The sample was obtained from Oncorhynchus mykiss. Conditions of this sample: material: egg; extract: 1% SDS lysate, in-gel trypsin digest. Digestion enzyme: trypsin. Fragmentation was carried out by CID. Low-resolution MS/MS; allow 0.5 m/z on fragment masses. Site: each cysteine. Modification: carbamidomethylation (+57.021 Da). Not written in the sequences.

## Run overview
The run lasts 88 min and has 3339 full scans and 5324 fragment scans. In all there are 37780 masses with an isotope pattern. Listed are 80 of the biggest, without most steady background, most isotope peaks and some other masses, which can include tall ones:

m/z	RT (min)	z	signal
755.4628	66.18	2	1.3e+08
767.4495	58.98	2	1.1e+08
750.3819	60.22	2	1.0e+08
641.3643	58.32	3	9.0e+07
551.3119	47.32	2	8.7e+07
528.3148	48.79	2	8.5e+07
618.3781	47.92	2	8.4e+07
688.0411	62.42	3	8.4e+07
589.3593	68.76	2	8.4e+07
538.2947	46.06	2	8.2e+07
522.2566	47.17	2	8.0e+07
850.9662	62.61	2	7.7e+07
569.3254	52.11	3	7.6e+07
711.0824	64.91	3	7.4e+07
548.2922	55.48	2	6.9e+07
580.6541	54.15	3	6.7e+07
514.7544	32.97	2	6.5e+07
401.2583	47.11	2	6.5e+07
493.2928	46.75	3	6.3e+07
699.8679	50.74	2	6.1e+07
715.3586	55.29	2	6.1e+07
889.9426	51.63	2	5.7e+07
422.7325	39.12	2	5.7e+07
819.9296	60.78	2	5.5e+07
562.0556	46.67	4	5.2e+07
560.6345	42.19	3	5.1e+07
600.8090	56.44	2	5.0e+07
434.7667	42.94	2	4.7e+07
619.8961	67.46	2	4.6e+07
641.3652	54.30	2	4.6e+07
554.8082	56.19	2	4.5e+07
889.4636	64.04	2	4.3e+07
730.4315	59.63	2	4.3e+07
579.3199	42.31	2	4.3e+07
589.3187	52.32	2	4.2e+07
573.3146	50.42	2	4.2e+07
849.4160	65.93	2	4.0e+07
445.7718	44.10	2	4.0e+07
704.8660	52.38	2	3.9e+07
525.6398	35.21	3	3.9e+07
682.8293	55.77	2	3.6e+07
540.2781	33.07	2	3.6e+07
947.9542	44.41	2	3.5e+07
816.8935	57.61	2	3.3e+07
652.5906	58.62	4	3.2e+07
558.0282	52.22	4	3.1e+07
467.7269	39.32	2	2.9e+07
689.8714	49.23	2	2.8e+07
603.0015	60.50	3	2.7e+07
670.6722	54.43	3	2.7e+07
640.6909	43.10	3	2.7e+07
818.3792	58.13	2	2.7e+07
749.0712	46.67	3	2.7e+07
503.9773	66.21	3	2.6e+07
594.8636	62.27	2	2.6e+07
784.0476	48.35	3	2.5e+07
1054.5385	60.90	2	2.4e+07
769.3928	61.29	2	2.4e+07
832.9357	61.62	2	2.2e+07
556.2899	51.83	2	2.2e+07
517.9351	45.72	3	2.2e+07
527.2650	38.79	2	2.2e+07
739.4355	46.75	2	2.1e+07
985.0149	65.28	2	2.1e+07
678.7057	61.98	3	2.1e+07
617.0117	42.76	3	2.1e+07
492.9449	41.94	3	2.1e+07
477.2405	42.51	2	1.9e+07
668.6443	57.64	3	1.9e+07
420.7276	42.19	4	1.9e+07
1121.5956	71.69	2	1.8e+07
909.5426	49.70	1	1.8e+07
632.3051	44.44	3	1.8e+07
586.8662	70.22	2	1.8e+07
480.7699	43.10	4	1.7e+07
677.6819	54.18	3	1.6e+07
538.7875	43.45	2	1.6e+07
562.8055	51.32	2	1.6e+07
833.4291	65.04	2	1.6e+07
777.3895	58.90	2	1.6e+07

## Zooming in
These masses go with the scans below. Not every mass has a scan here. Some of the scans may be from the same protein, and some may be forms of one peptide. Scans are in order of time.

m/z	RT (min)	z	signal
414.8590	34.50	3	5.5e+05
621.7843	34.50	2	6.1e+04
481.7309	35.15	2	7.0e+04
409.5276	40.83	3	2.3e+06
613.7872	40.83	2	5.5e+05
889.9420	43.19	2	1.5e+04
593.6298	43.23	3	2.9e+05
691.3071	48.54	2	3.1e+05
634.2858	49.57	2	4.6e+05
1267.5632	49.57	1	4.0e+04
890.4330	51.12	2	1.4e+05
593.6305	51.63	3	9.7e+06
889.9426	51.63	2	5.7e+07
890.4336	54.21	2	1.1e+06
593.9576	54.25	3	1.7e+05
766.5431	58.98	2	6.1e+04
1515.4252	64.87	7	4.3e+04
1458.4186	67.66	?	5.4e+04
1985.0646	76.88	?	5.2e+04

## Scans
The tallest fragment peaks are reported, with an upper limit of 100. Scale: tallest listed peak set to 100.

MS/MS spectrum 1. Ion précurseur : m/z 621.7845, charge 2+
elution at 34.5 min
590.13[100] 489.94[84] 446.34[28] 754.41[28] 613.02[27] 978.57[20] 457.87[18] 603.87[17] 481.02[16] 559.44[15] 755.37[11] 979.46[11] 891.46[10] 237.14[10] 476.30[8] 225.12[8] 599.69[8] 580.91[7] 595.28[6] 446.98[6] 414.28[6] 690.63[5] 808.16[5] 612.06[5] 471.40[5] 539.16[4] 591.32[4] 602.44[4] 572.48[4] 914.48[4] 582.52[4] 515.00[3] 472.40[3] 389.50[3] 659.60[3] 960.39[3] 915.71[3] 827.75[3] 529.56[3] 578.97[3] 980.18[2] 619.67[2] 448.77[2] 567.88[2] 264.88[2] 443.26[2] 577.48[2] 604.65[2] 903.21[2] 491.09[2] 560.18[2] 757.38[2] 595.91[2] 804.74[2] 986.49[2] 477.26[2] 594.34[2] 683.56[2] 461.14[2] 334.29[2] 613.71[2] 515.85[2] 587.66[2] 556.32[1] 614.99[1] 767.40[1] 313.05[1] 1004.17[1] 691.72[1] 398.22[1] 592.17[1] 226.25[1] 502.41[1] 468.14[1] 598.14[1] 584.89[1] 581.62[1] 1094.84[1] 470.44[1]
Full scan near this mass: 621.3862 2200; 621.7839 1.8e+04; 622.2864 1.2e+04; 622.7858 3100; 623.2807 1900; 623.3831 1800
What it could be: {"TYSHMM(ox)SLTR": "leaning, 65%", "TYSHM(ox)MSLTR": "doubtful, 30%"}
Fragment assignments for the leading candidate: 237.14 (a2) | 446.34 (y7^2+) | 471.40 (b4-H2O) | 476.30 (y4) | 477.26 (y4 isotope) | 481.02 (y8-H2O^2+) | 489.94 (y8^2+) | 613.02 (p-H2O^2+) | 754.41 (y6) | 755.37 (y6 isotope) | 891.46 (y7) | 960.39 (y8-H2O) | 978.57 (y8) | 979.46 (y8 isotope)

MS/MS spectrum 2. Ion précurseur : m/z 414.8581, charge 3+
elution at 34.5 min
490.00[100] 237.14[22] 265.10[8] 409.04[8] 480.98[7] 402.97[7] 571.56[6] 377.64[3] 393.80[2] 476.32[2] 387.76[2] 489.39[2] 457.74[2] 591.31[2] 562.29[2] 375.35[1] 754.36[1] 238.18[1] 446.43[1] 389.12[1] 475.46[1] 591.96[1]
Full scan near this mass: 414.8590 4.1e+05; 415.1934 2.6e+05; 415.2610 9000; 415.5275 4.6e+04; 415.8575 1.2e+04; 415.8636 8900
What it could be: {"TYSHMM(ox)SLTR": "tentative, 55%", "TYSHM(ox)MSLTR": "tentative, 40%"}
Fragment assignments for the leading candidate: 237.14 (a2) | 265.10 (b2) | 377.64 (y6^2+) | 409.04 (p-H2O^3+) | 476.32 (y4) | 490.00 (y8^2+) | 571.56 (y9^2+) | 754.36 (y6)

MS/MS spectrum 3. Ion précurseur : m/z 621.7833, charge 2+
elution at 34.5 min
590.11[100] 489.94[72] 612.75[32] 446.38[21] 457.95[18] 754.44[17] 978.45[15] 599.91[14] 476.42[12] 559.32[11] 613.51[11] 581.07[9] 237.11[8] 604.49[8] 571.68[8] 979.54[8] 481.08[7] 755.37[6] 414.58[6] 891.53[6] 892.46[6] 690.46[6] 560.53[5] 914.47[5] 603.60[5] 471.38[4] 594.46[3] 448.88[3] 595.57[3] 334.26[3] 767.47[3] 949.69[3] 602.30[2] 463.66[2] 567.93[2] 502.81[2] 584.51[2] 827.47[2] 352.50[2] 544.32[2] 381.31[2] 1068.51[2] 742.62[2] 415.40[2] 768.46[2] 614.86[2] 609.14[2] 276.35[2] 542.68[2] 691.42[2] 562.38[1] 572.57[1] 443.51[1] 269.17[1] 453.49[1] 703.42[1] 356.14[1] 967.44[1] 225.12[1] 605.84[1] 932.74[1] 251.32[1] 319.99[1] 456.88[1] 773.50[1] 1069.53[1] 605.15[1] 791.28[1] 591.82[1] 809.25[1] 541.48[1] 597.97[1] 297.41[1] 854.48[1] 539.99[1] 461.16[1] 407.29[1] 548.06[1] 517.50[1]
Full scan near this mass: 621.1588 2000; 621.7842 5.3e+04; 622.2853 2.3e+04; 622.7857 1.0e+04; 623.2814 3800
What it could be: {"TYSHMM(ox)SLTR": "fairly confident, 90%", "TYSHM(ox)MSLTR": "doubtful, 10%"}
Fragment assignments for the leading candidate: 237.11 (a2) | 334.26 (b3-H2O) | 446.38 (y7^2+) | 471.38 (b4-H2O) | 476.42 (y4) | 489.94 (y8^2+) | 602.30 (b5-H2O) | 612.75 (p-H2O^2+) | 754.44 (y6) | 755.37 (y6 isotope) | 767.47 (b6) | 768.46 (b6 isotope) | 891.53 (y7) | 978.45 (y8) | 979.54 (y8 isotope)

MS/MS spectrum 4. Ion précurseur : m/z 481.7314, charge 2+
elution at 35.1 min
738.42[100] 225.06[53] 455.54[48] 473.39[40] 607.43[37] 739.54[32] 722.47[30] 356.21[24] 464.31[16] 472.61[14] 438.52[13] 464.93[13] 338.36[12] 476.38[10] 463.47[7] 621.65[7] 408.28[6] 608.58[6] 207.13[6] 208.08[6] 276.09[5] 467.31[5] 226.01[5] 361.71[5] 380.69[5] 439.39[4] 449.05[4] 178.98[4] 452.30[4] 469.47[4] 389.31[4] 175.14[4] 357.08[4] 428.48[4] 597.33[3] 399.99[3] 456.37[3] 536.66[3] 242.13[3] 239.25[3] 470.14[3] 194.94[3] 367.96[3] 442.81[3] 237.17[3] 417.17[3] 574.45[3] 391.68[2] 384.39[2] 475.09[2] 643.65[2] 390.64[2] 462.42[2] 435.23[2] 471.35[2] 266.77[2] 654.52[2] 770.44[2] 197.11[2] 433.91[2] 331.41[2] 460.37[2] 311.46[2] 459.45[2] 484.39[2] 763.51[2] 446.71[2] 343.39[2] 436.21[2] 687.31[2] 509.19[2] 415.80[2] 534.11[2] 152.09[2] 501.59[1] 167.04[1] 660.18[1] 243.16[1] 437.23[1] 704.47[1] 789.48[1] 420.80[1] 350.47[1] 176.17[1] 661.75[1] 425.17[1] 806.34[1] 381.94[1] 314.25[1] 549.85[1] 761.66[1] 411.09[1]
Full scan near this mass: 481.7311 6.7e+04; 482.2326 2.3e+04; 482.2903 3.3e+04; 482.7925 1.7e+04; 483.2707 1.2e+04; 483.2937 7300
What it could be: {"SHMMSLTR": "confident, 99%"}
Fragment assignments: 175.14 (y1) | 207.13 (b2-H2O) | 225.06 (b2) | 338.36 (b3-H2O) | 356.21 (b3) | 357.08 (b3 isotope) | 389.31 (y3) | 438.52 (y7^2+) | 472.61 (p-H2O^2+) | 476.38 (y4) | 607.43 (y5) | 608.58 (y5 isotope) | 738.42 (y6) | 739.54 (y6 isotope)

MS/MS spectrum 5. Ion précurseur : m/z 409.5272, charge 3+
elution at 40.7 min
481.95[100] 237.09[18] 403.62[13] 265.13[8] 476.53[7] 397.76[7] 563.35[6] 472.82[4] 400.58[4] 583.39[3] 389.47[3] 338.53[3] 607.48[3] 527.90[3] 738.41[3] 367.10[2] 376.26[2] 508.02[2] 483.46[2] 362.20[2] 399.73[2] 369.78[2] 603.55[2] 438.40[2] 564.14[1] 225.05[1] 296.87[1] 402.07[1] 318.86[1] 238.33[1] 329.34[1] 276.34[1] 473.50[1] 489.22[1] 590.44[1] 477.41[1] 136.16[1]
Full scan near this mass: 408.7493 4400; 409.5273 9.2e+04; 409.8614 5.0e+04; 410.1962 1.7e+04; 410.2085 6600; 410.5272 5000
Relative to scan 4, the neutral mass is about 264.11 Da heavier. Recurring here: that scan's y3, y5 and y6.
What it could be: {"TYSHMMSLTR": "confident, 99%"}
Fragment assignments: 237.09 (a2) | 265.13 (b2) | 389.47 (y3) | 403.62 (p-H2O^3+) | 472.82 (y8-H2O^2+) | 481.95 (y8^2+) | 563.35 (y9^2+) | 607.48 (y5) | 738.41 (y6)

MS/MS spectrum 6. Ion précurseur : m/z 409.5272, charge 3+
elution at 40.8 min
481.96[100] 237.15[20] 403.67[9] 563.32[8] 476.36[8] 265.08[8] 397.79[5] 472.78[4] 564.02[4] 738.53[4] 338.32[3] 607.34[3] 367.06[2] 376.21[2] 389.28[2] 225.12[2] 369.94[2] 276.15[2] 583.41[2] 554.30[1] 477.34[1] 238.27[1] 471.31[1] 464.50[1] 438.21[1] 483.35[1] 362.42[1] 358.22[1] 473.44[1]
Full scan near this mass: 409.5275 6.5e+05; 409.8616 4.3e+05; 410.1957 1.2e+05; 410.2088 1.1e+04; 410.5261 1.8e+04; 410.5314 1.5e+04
Same precursor as scan 5 and at about the same time. Shared peaks include that scan's b2, y5, y6, y8^2+ and y9^2+.
What it could be: {"TYSHMMSLTR": "confident, 99%"}
Fragment assignments: 237.15 (a2) | 265.08 (b2) | 403.67 (p-H2O^3+) | 472.78 (y8-H2O^2+) | 481.96 (y8^2+) | 563.32 (y9^2+) | 607.34 (y5) | 738.53 (y6)

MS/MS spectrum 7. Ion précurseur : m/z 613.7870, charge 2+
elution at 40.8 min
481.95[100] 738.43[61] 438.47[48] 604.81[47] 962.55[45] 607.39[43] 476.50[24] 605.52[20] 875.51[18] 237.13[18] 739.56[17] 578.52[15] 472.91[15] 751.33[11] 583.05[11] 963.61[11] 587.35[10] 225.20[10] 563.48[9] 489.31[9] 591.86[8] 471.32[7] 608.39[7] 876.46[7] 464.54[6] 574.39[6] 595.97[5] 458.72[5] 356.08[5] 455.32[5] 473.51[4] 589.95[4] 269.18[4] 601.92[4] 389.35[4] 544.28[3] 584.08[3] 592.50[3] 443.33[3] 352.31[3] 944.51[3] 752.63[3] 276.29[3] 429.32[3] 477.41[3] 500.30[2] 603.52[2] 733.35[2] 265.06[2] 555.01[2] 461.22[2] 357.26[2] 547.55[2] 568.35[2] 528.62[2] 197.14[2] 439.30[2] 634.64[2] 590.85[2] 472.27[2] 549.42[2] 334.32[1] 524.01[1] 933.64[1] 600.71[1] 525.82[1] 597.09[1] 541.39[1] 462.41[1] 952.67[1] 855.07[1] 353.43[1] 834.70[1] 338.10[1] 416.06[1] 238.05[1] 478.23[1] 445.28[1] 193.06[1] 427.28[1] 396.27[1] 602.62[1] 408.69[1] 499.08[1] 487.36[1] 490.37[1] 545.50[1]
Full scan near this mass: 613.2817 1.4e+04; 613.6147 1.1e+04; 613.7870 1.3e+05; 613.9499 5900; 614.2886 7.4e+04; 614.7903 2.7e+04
The same neutral mass as scan 5, at another charge and at about the same time. Recurring here: scan 5's b2, y3, y5, y6, y8^2+ and y9^2+.
What it could be: {"TYSHMMSLTR": "confident, 99%"}
Fragment assignments: 237.13 (a2) | 265.06 (b2) | 276.29 (y2) | 352.31 (b3) | 389.35 (y3) | 438.47 (y7^2+) | 461.22 (a4) | 471.32 (b4-H2O) | 472.27 (b4-H2O isotope) | 472.91 (y8-H2O^2+) | 476.50 (y4 or b8^2+) | 481.95 (y8^2+) | 489.31 (b4) | 490.37 (b4 isotope) | 563.48 (y9^2+) | 604.81 (p-H2O^2+) | 607.39 (y5) | 608.39 (y5 isotope) | 733.35 (b6-H2O) | 738.43 (y6) | 739.56 (y6 isotope) | 751.33 (b6) | 875.51 (y7) | 876.46 (y7 isotope) | 944.51 (y8-H2O) | 962.55 (y8) | 963.61 (y8 isotope)

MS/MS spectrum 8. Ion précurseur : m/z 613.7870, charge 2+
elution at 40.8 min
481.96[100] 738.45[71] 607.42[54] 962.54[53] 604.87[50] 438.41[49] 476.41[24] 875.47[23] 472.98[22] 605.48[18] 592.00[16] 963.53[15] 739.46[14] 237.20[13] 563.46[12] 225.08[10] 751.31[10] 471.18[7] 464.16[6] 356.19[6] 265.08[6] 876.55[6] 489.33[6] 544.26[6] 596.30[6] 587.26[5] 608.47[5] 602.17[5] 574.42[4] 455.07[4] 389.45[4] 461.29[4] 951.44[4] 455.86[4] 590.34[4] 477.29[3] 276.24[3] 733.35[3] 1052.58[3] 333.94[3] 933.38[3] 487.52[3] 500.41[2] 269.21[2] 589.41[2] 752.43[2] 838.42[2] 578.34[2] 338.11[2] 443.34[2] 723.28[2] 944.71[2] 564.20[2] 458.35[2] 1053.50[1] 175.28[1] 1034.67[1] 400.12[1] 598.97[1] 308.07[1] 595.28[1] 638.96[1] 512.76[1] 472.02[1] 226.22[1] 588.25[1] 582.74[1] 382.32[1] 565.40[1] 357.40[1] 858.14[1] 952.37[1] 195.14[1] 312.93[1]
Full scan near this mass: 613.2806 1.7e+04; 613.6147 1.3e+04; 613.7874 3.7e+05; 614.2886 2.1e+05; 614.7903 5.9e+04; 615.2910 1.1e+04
Same precursor as scan 7 and at about the same time. Recurring here: scan 7's y3, y5, y6, y7, y7^2+, y8, y8^2+ and y9^2+.
What it could be: {"TYSHMMSLTR": "confident, 99%"}
Fragment assignments: 237.20 (a2) | 265.08 (b2) | 276.24 (y2) | 389.45 (y3) | 438.41 (y7^2+) | 461.29 (a4) | 471.18 (b4-H2O) | 472.02 (b4-H2O isotope) | 472.98 (y8-H2O^2+) | 476.41 (y4) | 477.29 (y4 isotope) | 481.96 (y8^2+) | 489.33 (b4) | 563.46 (y9^2+) | 589.41 (y5-H2O) | 590.34 (y5-NH3) | 604.87 (p-H2O^2+) | 607.42 (y5) | 608.47 (y5 isotope) | 733.35 (b6-H2O) | 738.45 (y6) | 739.46 (y6 isotope) | 751.31 (b6) | 752.43 (b6 isotope) | 838.42 (b7) | 875.47 (y7) | 876.55 (y7 isotope) | 933.38 (b8-H2O) | 951.44 (b8) | 952.37 (b8 isotope) | 962.54 (y8) | 963.53 (y8 isotope) | 1052.58 (b9) | 1053.50 (b9 isotope)

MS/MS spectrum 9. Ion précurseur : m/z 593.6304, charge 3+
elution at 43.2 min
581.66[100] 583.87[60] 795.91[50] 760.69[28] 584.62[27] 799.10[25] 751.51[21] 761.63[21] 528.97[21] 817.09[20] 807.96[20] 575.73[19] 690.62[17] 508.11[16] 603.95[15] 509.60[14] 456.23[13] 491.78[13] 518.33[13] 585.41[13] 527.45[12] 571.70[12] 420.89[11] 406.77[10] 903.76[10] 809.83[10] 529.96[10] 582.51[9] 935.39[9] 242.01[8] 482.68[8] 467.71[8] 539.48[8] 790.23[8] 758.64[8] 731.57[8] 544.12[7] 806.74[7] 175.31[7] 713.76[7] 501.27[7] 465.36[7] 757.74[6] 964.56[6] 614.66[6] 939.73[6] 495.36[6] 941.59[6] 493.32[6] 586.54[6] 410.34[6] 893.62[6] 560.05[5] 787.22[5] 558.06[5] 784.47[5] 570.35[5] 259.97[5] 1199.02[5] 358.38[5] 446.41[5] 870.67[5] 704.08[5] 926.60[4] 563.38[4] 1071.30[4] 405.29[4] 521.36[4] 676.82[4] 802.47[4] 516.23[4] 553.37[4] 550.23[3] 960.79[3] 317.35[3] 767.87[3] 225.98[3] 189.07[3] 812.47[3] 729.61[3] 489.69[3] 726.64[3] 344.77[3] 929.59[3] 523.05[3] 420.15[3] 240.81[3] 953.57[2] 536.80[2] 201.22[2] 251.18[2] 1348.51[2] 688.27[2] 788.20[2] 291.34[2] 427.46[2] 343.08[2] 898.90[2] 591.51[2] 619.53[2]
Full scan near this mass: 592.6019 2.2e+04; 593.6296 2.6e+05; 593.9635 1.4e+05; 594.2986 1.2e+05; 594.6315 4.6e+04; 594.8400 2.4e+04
What it could be: {"STAPDFASVAAACNVAVK": "confident, 98%"}
Fragment assignments: 317.35 (y3) | 619.53 (b6) | 690.62 (y6 or b7) | 760.69 (y15^2+) | 795.91 (y16^2+) | 817.09 (b17^2+) | 903.76 (y9)

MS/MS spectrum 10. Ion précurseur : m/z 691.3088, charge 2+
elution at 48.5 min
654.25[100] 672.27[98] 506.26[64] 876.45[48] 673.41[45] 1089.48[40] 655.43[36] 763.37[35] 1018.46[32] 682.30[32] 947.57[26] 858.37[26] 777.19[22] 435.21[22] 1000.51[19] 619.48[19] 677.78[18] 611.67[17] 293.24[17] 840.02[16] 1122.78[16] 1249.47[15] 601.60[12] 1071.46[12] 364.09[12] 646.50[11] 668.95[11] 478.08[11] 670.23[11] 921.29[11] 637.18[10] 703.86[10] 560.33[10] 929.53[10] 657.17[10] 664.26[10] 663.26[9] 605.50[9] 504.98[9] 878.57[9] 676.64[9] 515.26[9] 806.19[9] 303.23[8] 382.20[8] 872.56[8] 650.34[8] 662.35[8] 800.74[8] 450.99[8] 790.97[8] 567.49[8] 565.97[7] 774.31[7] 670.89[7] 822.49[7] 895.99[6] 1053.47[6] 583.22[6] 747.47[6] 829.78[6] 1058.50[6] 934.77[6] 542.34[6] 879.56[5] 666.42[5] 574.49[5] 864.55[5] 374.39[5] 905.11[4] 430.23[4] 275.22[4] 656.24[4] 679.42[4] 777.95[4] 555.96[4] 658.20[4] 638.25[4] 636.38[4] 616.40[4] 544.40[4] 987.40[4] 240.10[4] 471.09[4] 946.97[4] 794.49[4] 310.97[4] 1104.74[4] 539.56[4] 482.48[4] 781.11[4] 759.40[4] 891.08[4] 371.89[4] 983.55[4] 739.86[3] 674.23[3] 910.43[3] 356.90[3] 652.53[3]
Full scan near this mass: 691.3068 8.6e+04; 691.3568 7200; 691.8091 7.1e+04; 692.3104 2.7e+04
What it could be: {"STAPDFASVAAACN": "confident, 99%"}
Fragment assignments: 275.22 (y2-H2O) | 293.24 (y2) | 364.09 (y3) | 435.21 (y4) | 506.26 (y5) | 605.50 (y6) | 619.48 (b6) | 672.27 (b7-H2O) | 673.41 (b7-H2O isotope) | 682.30 (p-H2O^2+) | 759.40 (b8-H2O) | 763.37 (y8) | 777.19 (b8) | 858.37 (b9-H2O) | 876.45 (b9) | 910.43 (y9) | 929.53 (b10-H2O) | 947.57 (b10) | 1000.51 (b11-H2O) | 1018.46 (b11) | 1071.46 (b12-H2O) | 1089.48 (b12) | 1249.47 (b13)

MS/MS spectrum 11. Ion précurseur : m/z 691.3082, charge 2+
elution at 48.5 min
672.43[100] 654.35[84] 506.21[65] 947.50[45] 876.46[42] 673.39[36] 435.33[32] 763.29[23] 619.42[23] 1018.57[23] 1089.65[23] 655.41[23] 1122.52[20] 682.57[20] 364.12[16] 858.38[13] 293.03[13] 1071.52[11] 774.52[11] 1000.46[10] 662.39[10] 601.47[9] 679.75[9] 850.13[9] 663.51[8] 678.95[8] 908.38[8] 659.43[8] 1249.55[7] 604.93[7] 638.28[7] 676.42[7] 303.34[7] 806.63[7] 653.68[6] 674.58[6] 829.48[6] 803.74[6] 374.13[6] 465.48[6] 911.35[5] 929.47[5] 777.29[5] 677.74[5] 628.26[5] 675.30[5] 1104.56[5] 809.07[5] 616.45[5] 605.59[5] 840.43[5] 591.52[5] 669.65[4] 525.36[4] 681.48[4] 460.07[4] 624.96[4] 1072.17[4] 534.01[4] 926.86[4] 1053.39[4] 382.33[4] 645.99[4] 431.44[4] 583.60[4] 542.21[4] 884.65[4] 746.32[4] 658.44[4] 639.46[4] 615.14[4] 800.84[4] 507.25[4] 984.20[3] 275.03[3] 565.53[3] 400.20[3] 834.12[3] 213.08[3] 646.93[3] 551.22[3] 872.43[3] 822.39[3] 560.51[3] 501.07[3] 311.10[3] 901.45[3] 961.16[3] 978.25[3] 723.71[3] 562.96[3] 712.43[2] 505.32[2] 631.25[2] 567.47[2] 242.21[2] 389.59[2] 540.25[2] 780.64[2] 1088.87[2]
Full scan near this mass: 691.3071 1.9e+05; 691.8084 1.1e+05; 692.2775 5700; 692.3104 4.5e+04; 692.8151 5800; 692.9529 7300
The same precursor as scan 10 and at about the same time. The peaks in common include scan 10's b11, b12, b13, y2, y3, y4, y5 and y8.
What it could be: {"STAPDFASVAAACN": "confident, 99%"}
Fragment assignments: 242.21 (b3-H2O) | 293.03 (y2) | 364.12 (y3) | 435.33 (y4) | 506.21 (y5) | 507.25 (y5 isotope) | 601.47 (b6-H2O) | 619.42 (b6) | 662.39 (a7) | 672.43 (b7-H2O) | 673.39 (b7-H2O isotope) | 675.30 (y7-NH3) | 682.57 (p-H2O^2+) | 746.32 (y8-NH3) | 763.29 (y8) | 777.29 (b8) | 858.38 (b9-H2O) | 876.46 (b9) | 929.47 (b10-H2O) | 947.50 (b10) | 1000.46 (b11-H2O) | 1018.57 (b11) | 1071.52 (b12-H2O) | 1089.65 (b12) | 1104.56 (y11-H2O) | 1122.52 (y11) | 1249.55 (b13)

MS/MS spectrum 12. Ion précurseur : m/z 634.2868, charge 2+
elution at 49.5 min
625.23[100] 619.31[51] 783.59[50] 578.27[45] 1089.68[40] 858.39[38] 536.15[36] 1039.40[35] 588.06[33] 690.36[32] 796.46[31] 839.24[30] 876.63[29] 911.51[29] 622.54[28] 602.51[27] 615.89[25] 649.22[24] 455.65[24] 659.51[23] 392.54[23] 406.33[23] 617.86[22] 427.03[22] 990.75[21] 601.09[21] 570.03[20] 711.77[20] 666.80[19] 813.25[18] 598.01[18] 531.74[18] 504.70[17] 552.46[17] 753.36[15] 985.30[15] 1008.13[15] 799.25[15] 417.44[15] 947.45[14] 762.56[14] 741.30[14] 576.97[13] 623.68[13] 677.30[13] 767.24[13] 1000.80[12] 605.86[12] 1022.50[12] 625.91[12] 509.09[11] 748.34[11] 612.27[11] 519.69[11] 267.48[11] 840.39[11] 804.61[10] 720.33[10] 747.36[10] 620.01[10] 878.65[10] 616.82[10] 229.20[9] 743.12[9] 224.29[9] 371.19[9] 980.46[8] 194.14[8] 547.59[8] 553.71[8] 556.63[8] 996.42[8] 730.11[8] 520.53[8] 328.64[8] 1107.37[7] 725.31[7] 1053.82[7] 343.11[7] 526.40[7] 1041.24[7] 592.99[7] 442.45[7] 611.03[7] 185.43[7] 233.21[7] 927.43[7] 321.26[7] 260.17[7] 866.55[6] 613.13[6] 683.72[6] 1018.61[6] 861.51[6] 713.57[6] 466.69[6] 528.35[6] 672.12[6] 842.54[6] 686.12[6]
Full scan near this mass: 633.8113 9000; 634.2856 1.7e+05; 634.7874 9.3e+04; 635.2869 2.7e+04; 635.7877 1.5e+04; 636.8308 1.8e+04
Compared with scan 11, this peptide measures about 114.04 Da lighter. Shared peaks include that scan's b6, b9, b10, b11 and b12. Moved by the same mass: scan 11's y4 to 321.26 (y3 here), y8 to 649.22 (y7 here).
What it could be: {"STAPDFASVAAAC": "confident, 99%"}
Fragment assignments: 260.17 (b3) | 321.26 (y3) | 578.27 (y6) | 619.31 (b6) | 625.23 (p-H2O^2+) | 649.22 (y7) | 690.36 (b7) | 796.46 (y8) | 858.39 (b9-H2O) | 876.63 (b9) | 911.51 (y9) | 947.45 (b10) | 1018.61 (b11) | 1089.68 (b12)

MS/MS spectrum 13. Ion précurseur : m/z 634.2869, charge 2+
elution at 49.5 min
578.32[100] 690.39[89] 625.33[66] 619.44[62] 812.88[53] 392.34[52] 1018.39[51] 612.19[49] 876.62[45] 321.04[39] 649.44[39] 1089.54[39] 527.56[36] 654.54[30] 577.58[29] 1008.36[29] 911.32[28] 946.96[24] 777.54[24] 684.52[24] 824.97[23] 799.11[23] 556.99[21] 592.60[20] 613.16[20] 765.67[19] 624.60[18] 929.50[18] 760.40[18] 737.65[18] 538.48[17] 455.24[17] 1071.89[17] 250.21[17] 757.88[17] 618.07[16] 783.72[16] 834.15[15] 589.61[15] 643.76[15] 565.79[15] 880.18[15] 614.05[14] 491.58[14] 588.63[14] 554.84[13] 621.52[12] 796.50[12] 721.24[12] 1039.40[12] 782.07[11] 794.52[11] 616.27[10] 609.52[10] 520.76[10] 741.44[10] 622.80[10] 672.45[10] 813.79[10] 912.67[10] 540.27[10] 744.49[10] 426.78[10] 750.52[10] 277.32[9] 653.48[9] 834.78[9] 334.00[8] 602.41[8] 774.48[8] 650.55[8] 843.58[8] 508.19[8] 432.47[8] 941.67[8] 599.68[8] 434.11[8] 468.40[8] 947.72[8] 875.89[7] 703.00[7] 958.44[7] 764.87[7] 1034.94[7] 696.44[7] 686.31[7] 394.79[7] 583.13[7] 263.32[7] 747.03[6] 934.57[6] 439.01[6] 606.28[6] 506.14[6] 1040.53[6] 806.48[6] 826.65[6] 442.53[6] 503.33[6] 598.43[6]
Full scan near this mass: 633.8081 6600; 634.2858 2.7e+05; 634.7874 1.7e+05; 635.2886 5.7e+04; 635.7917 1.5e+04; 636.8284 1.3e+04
The same precursor as scan 12 and at about the same time. Shared peaks include that scan's b9, b11, b12, y3, y6, y7, y8 and y9.
What it could be: {"STAPDFASVAAAC": "confident, 99%"}
Fragment assignments: 250.21 (y2) | 321.04 (y3) | 392.34 (y4) | 578.32 (y6) | 619.44 (b6) | 625.33 (p-H2O^2+) | 649.44 (y7) | 650.55 (y7 isotope) | 672.45 (b7-H2O) | 690.39 (b7) | 777.54 (b8) | 796.50 (y8) | 876.62 (b9) | 911.32 (y9) | 929.50 (b10-H2O) | 1008.36 (y10) | 1018.39 (b11) | 1089.54 (b12)

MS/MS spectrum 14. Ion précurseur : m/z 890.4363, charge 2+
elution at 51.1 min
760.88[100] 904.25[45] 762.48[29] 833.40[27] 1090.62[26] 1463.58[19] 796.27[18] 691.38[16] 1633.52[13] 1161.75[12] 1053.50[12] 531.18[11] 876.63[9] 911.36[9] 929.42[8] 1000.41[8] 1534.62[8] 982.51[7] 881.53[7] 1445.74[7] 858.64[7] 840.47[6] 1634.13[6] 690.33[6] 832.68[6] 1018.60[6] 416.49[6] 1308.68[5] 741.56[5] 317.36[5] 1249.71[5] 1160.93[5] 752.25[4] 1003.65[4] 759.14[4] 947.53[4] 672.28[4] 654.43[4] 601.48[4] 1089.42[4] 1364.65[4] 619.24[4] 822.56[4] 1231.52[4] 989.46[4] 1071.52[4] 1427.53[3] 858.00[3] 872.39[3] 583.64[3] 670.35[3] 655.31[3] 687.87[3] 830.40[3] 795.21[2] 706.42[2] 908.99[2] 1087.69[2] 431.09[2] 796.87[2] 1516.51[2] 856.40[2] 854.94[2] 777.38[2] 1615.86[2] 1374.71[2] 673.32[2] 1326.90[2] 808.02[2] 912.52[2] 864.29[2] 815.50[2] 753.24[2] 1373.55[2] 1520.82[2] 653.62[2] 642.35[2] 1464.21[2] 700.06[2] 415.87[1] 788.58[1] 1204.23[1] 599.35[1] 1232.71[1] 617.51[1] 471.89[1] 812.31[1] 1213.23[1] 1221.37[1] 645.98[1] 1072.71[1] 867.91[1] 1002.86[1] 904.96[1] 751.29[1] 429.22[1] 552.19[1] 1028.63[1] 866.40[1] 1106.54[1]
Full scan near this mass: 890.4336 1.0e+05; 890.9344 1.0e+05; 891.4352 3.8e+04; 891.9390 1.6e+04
Compared with scan 9, this peptide measures about 0.99 Da heavier. Shared peaks include that scan's b6, y3, y9, y15^2+ and y16^2+.
What it could be: {"STAPDFASVAAACN(deam)VAVK": "confident, 99%"}
Fragment assignments: 317.36 (y3) | 416.49 (y4) | 531.18 (y5) | 601.48 (b6-H2O) | 619.24 (b6) | 672.28 (b7-H2O) | 690.33 (b7) | 691.38 (y6) | 760.88 (y15^2+) | 762.48 (y7) | 777.38 (b8) | 796.27 (y16^2+) | 833.40 (y8) | 876.63 (b9) | 881.53 (p-H2O^2+) | 904.25 (y9) | 929.42 (b10-H2O) | 947.53 (b10) | 1000.41 (b11-H2O) | 1003.65 (y10) | 1018.60 (b11) | 1071.52 (b12-H2O) | 1089.42 (b12) | 1090.62 (y11) | 1161.75 (y12) | 1231.52 (b13-H2O) | 1232.71 (b13-H2O isotope) | 1249.71 (b13) | 1308.68 (y13) | 1364.65 (b14) | 1445.74 (b15-H2O) | 1463.58 (b15) | 1534.62 (b16) | 1615.86 (b17-H2O) | 1633.52 (b17)

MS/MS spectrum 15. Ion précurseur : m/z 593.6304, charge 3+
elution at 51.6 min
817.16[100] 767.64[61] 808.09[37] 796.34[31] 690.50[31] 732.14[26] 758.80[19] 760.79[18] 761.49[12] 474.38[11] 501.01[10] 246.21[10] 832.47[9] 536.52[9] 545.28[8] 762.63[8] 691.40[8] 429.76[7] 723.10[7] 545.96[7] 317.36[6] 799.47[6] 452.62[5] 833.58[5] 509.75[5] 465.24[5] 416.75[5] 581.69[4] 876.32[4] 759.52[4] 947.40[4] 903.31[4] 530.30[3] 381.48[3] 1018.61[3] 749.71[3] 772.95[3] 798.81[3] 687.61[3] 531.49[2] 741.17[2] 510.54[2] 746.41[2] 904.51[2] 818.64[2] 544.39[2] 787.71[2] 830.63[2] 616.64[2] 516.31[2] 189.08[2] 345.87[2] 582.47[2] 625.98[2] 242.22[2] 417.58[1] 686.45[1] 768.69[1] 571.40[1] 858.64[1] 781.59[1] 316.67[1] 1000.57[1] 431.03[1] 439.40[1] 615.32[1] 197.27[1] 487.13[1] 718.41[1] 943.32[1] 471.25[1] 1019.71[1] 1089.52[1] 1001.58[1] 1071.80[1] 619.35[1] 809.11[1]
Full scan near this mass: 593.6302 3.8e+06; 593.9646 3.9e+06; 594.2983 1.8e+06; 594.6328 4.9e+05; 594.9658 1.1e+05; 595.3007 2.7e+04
The same precursor as scan 9, but 8 min later. Shared peaks include that scan's b17^2+, y3, y15^2+ and y16^2+.
What it could be: {"STAPDFASVAAACNVAVK": "confident, 99%"}
Fragment assignments: 246.21 (y2) | 317.36 (y3) | 381.48 (y7^2+) | 429.76 (b9-H2O^2+) | 452.62 (y9^2+) | 474.38 (b10^2+) | 501.01 (b11-H2O^2+) | 509.75 (b11^2+) | 530.30 (y5) | 536.52 (b12-H2O^2+ or y11-H2O^2+) | 545.28 (b12^2+ or y11^2+) | 690.50 (y6) | 691.40 (y6 isotope) | 723.10 (b15-H2O^2+) | 732.14 (b15^2+) | 759.52 (b8-H2O) | 760.79 (y15^2+) | 761.49 (y7) | 762.63 (y7 isotope) | 767.64 (b16^2+) | 796.34 (y16^2+) | 808.09 (b17-H2O^2+) | 817.16 (b17^2+) | 832.47 (y8) | 833.58 (y8 isotope) | 876.32 (b9) | 947.40 (b10) | 1018.61 (b11) | 1019.71 (b11 isotope)

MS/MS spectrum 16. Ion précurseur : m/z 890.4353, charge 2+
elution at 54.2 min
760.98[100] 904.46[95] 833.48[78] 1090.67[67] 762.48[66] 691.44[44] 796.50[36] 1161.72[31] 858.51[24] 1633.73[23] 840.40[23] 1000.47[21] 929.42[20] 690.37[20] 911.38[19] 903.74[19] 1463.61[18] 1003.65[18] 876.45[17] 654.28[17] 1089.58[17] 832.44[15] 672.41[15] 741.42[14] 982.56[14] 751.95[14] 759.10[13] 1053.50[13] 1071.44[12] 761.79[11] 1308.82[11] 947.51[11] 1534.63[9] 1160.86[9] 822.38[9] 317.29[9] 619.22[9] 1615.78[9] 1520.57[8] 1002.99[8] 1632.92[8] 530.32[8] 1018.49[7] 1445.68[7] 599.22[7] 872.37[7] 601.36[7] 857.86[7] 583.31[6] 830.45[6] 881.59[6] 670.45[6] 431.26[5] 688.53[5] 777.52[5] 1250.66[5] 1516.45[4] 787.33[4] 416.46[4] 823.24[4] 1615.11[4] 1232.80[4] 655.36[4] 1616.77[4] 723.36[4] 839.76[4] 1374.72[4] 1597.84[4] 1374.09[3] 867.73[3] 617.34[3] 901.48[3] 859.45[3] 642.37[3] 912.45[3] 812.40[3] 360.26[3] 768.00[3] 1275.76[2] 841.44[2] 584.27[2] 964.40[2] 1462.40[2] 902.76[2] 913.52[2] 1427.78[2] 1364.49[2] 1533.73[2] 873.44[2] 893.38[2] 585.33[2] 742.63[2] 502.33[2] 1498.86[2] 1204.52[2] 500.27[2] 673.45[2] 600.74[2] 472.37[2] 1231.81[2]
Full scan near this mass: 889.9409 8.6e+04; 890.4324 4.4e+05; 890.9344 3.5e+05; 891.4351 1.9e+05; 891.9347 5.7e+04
The same precursor as scan 14, but 3 min later. Shared peaks include that scan's y8, y9, y10, y11, y12, y13, y15^2+ and y16^2+.
What it could be: {"STAPDFASVAAACN(deam)VAVK": "confident, 99%"}
Fragment assignments: 317.29 (y3) | 416.46 (y4) | 502.33 (y10^2+) | 601.36 (b6-H2O) | 619.22 (b6) | 672.41 (b7-H2O) | 690.37 (b7) | 691.44 (y6) | 751.95 (y15-H2O^2+) | 760.98 (y15^2+) | 762.48 (y7) | 777.52 (b8) | 796.50 (y16^2+) | 833.48 (y8) | 858.51 (b9-H2O) | 859.45 (b9-H2O isotope) | 876.45 (b9) | 881.59 (p-H2O^2+) | 904.46 (y9) | 929.42 (b10-H2O) | 947.51 (b10) | 1000.47 (b11-H2O) | 1003.65 (y10) | 1018.49 (b11) | 1089.58 (b12) | 1090.67 (y11) | 1161.72 (y12) | 1308.82 (y13) | 1445.68 (b15-H2O) | 1463.61 (b15) | 1534.63 (b16) | 1615.78 (b17-H2O) | 1633.73 (b17)

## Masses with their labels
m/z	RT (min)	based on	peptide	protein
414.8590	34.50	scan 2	TYSHMM(ox)SLTR (site uncertain)	vtg1
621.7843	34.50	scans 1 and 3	TYSHMM(ox)SLTR (site uncertain)	vtg1
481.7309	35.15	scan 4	SHMMSLTR	vtg1
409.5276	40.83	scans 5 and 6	TYSHMMSLTR	vtg1
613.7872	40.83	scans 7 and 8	TYSHMMSLTR	vtg1
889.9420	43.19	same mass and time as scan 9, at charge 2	STAPDFASVAAACNVAVK	vtg1
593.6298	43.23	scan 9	STAPDFASVAAACNVAVK	vtg1
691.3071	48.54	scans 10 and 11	STAPDFASVAAACN	vtg1
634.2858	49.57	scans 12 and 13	STAPDFASVAAAC	vtg1
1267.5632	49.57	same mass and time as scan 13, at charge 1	STAPDFASVAAAC	vtg1
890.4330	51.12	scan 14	STAPDFASVAAACN(deam)VAVK	vtg1
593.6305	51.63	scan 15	STAPDFASVAAACNVAVK	vtg1
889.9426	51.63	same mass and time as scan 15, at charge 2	STAPDFASVAAACNVAVK	vtg1
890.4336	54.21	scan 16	STAPDFASVAAACN(deam)VAVK	vtg1
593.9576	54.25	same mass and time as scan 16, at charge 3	STAPDFASVAAACN(deam)VAVK	vtg1
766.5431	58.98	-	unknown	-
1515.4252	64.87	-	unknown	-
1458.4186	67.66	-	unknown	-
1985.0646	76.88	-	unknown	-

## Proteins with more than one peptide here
- Scans 1, 2, 3, 4, 5, 6, 7, 8, 9, 10, 11, 12, 13, 14, 15 and 16: 5 peptides of Vitellogenin (vtg1, Q92093). These scans cover residues 587-614 of its 1659 residues.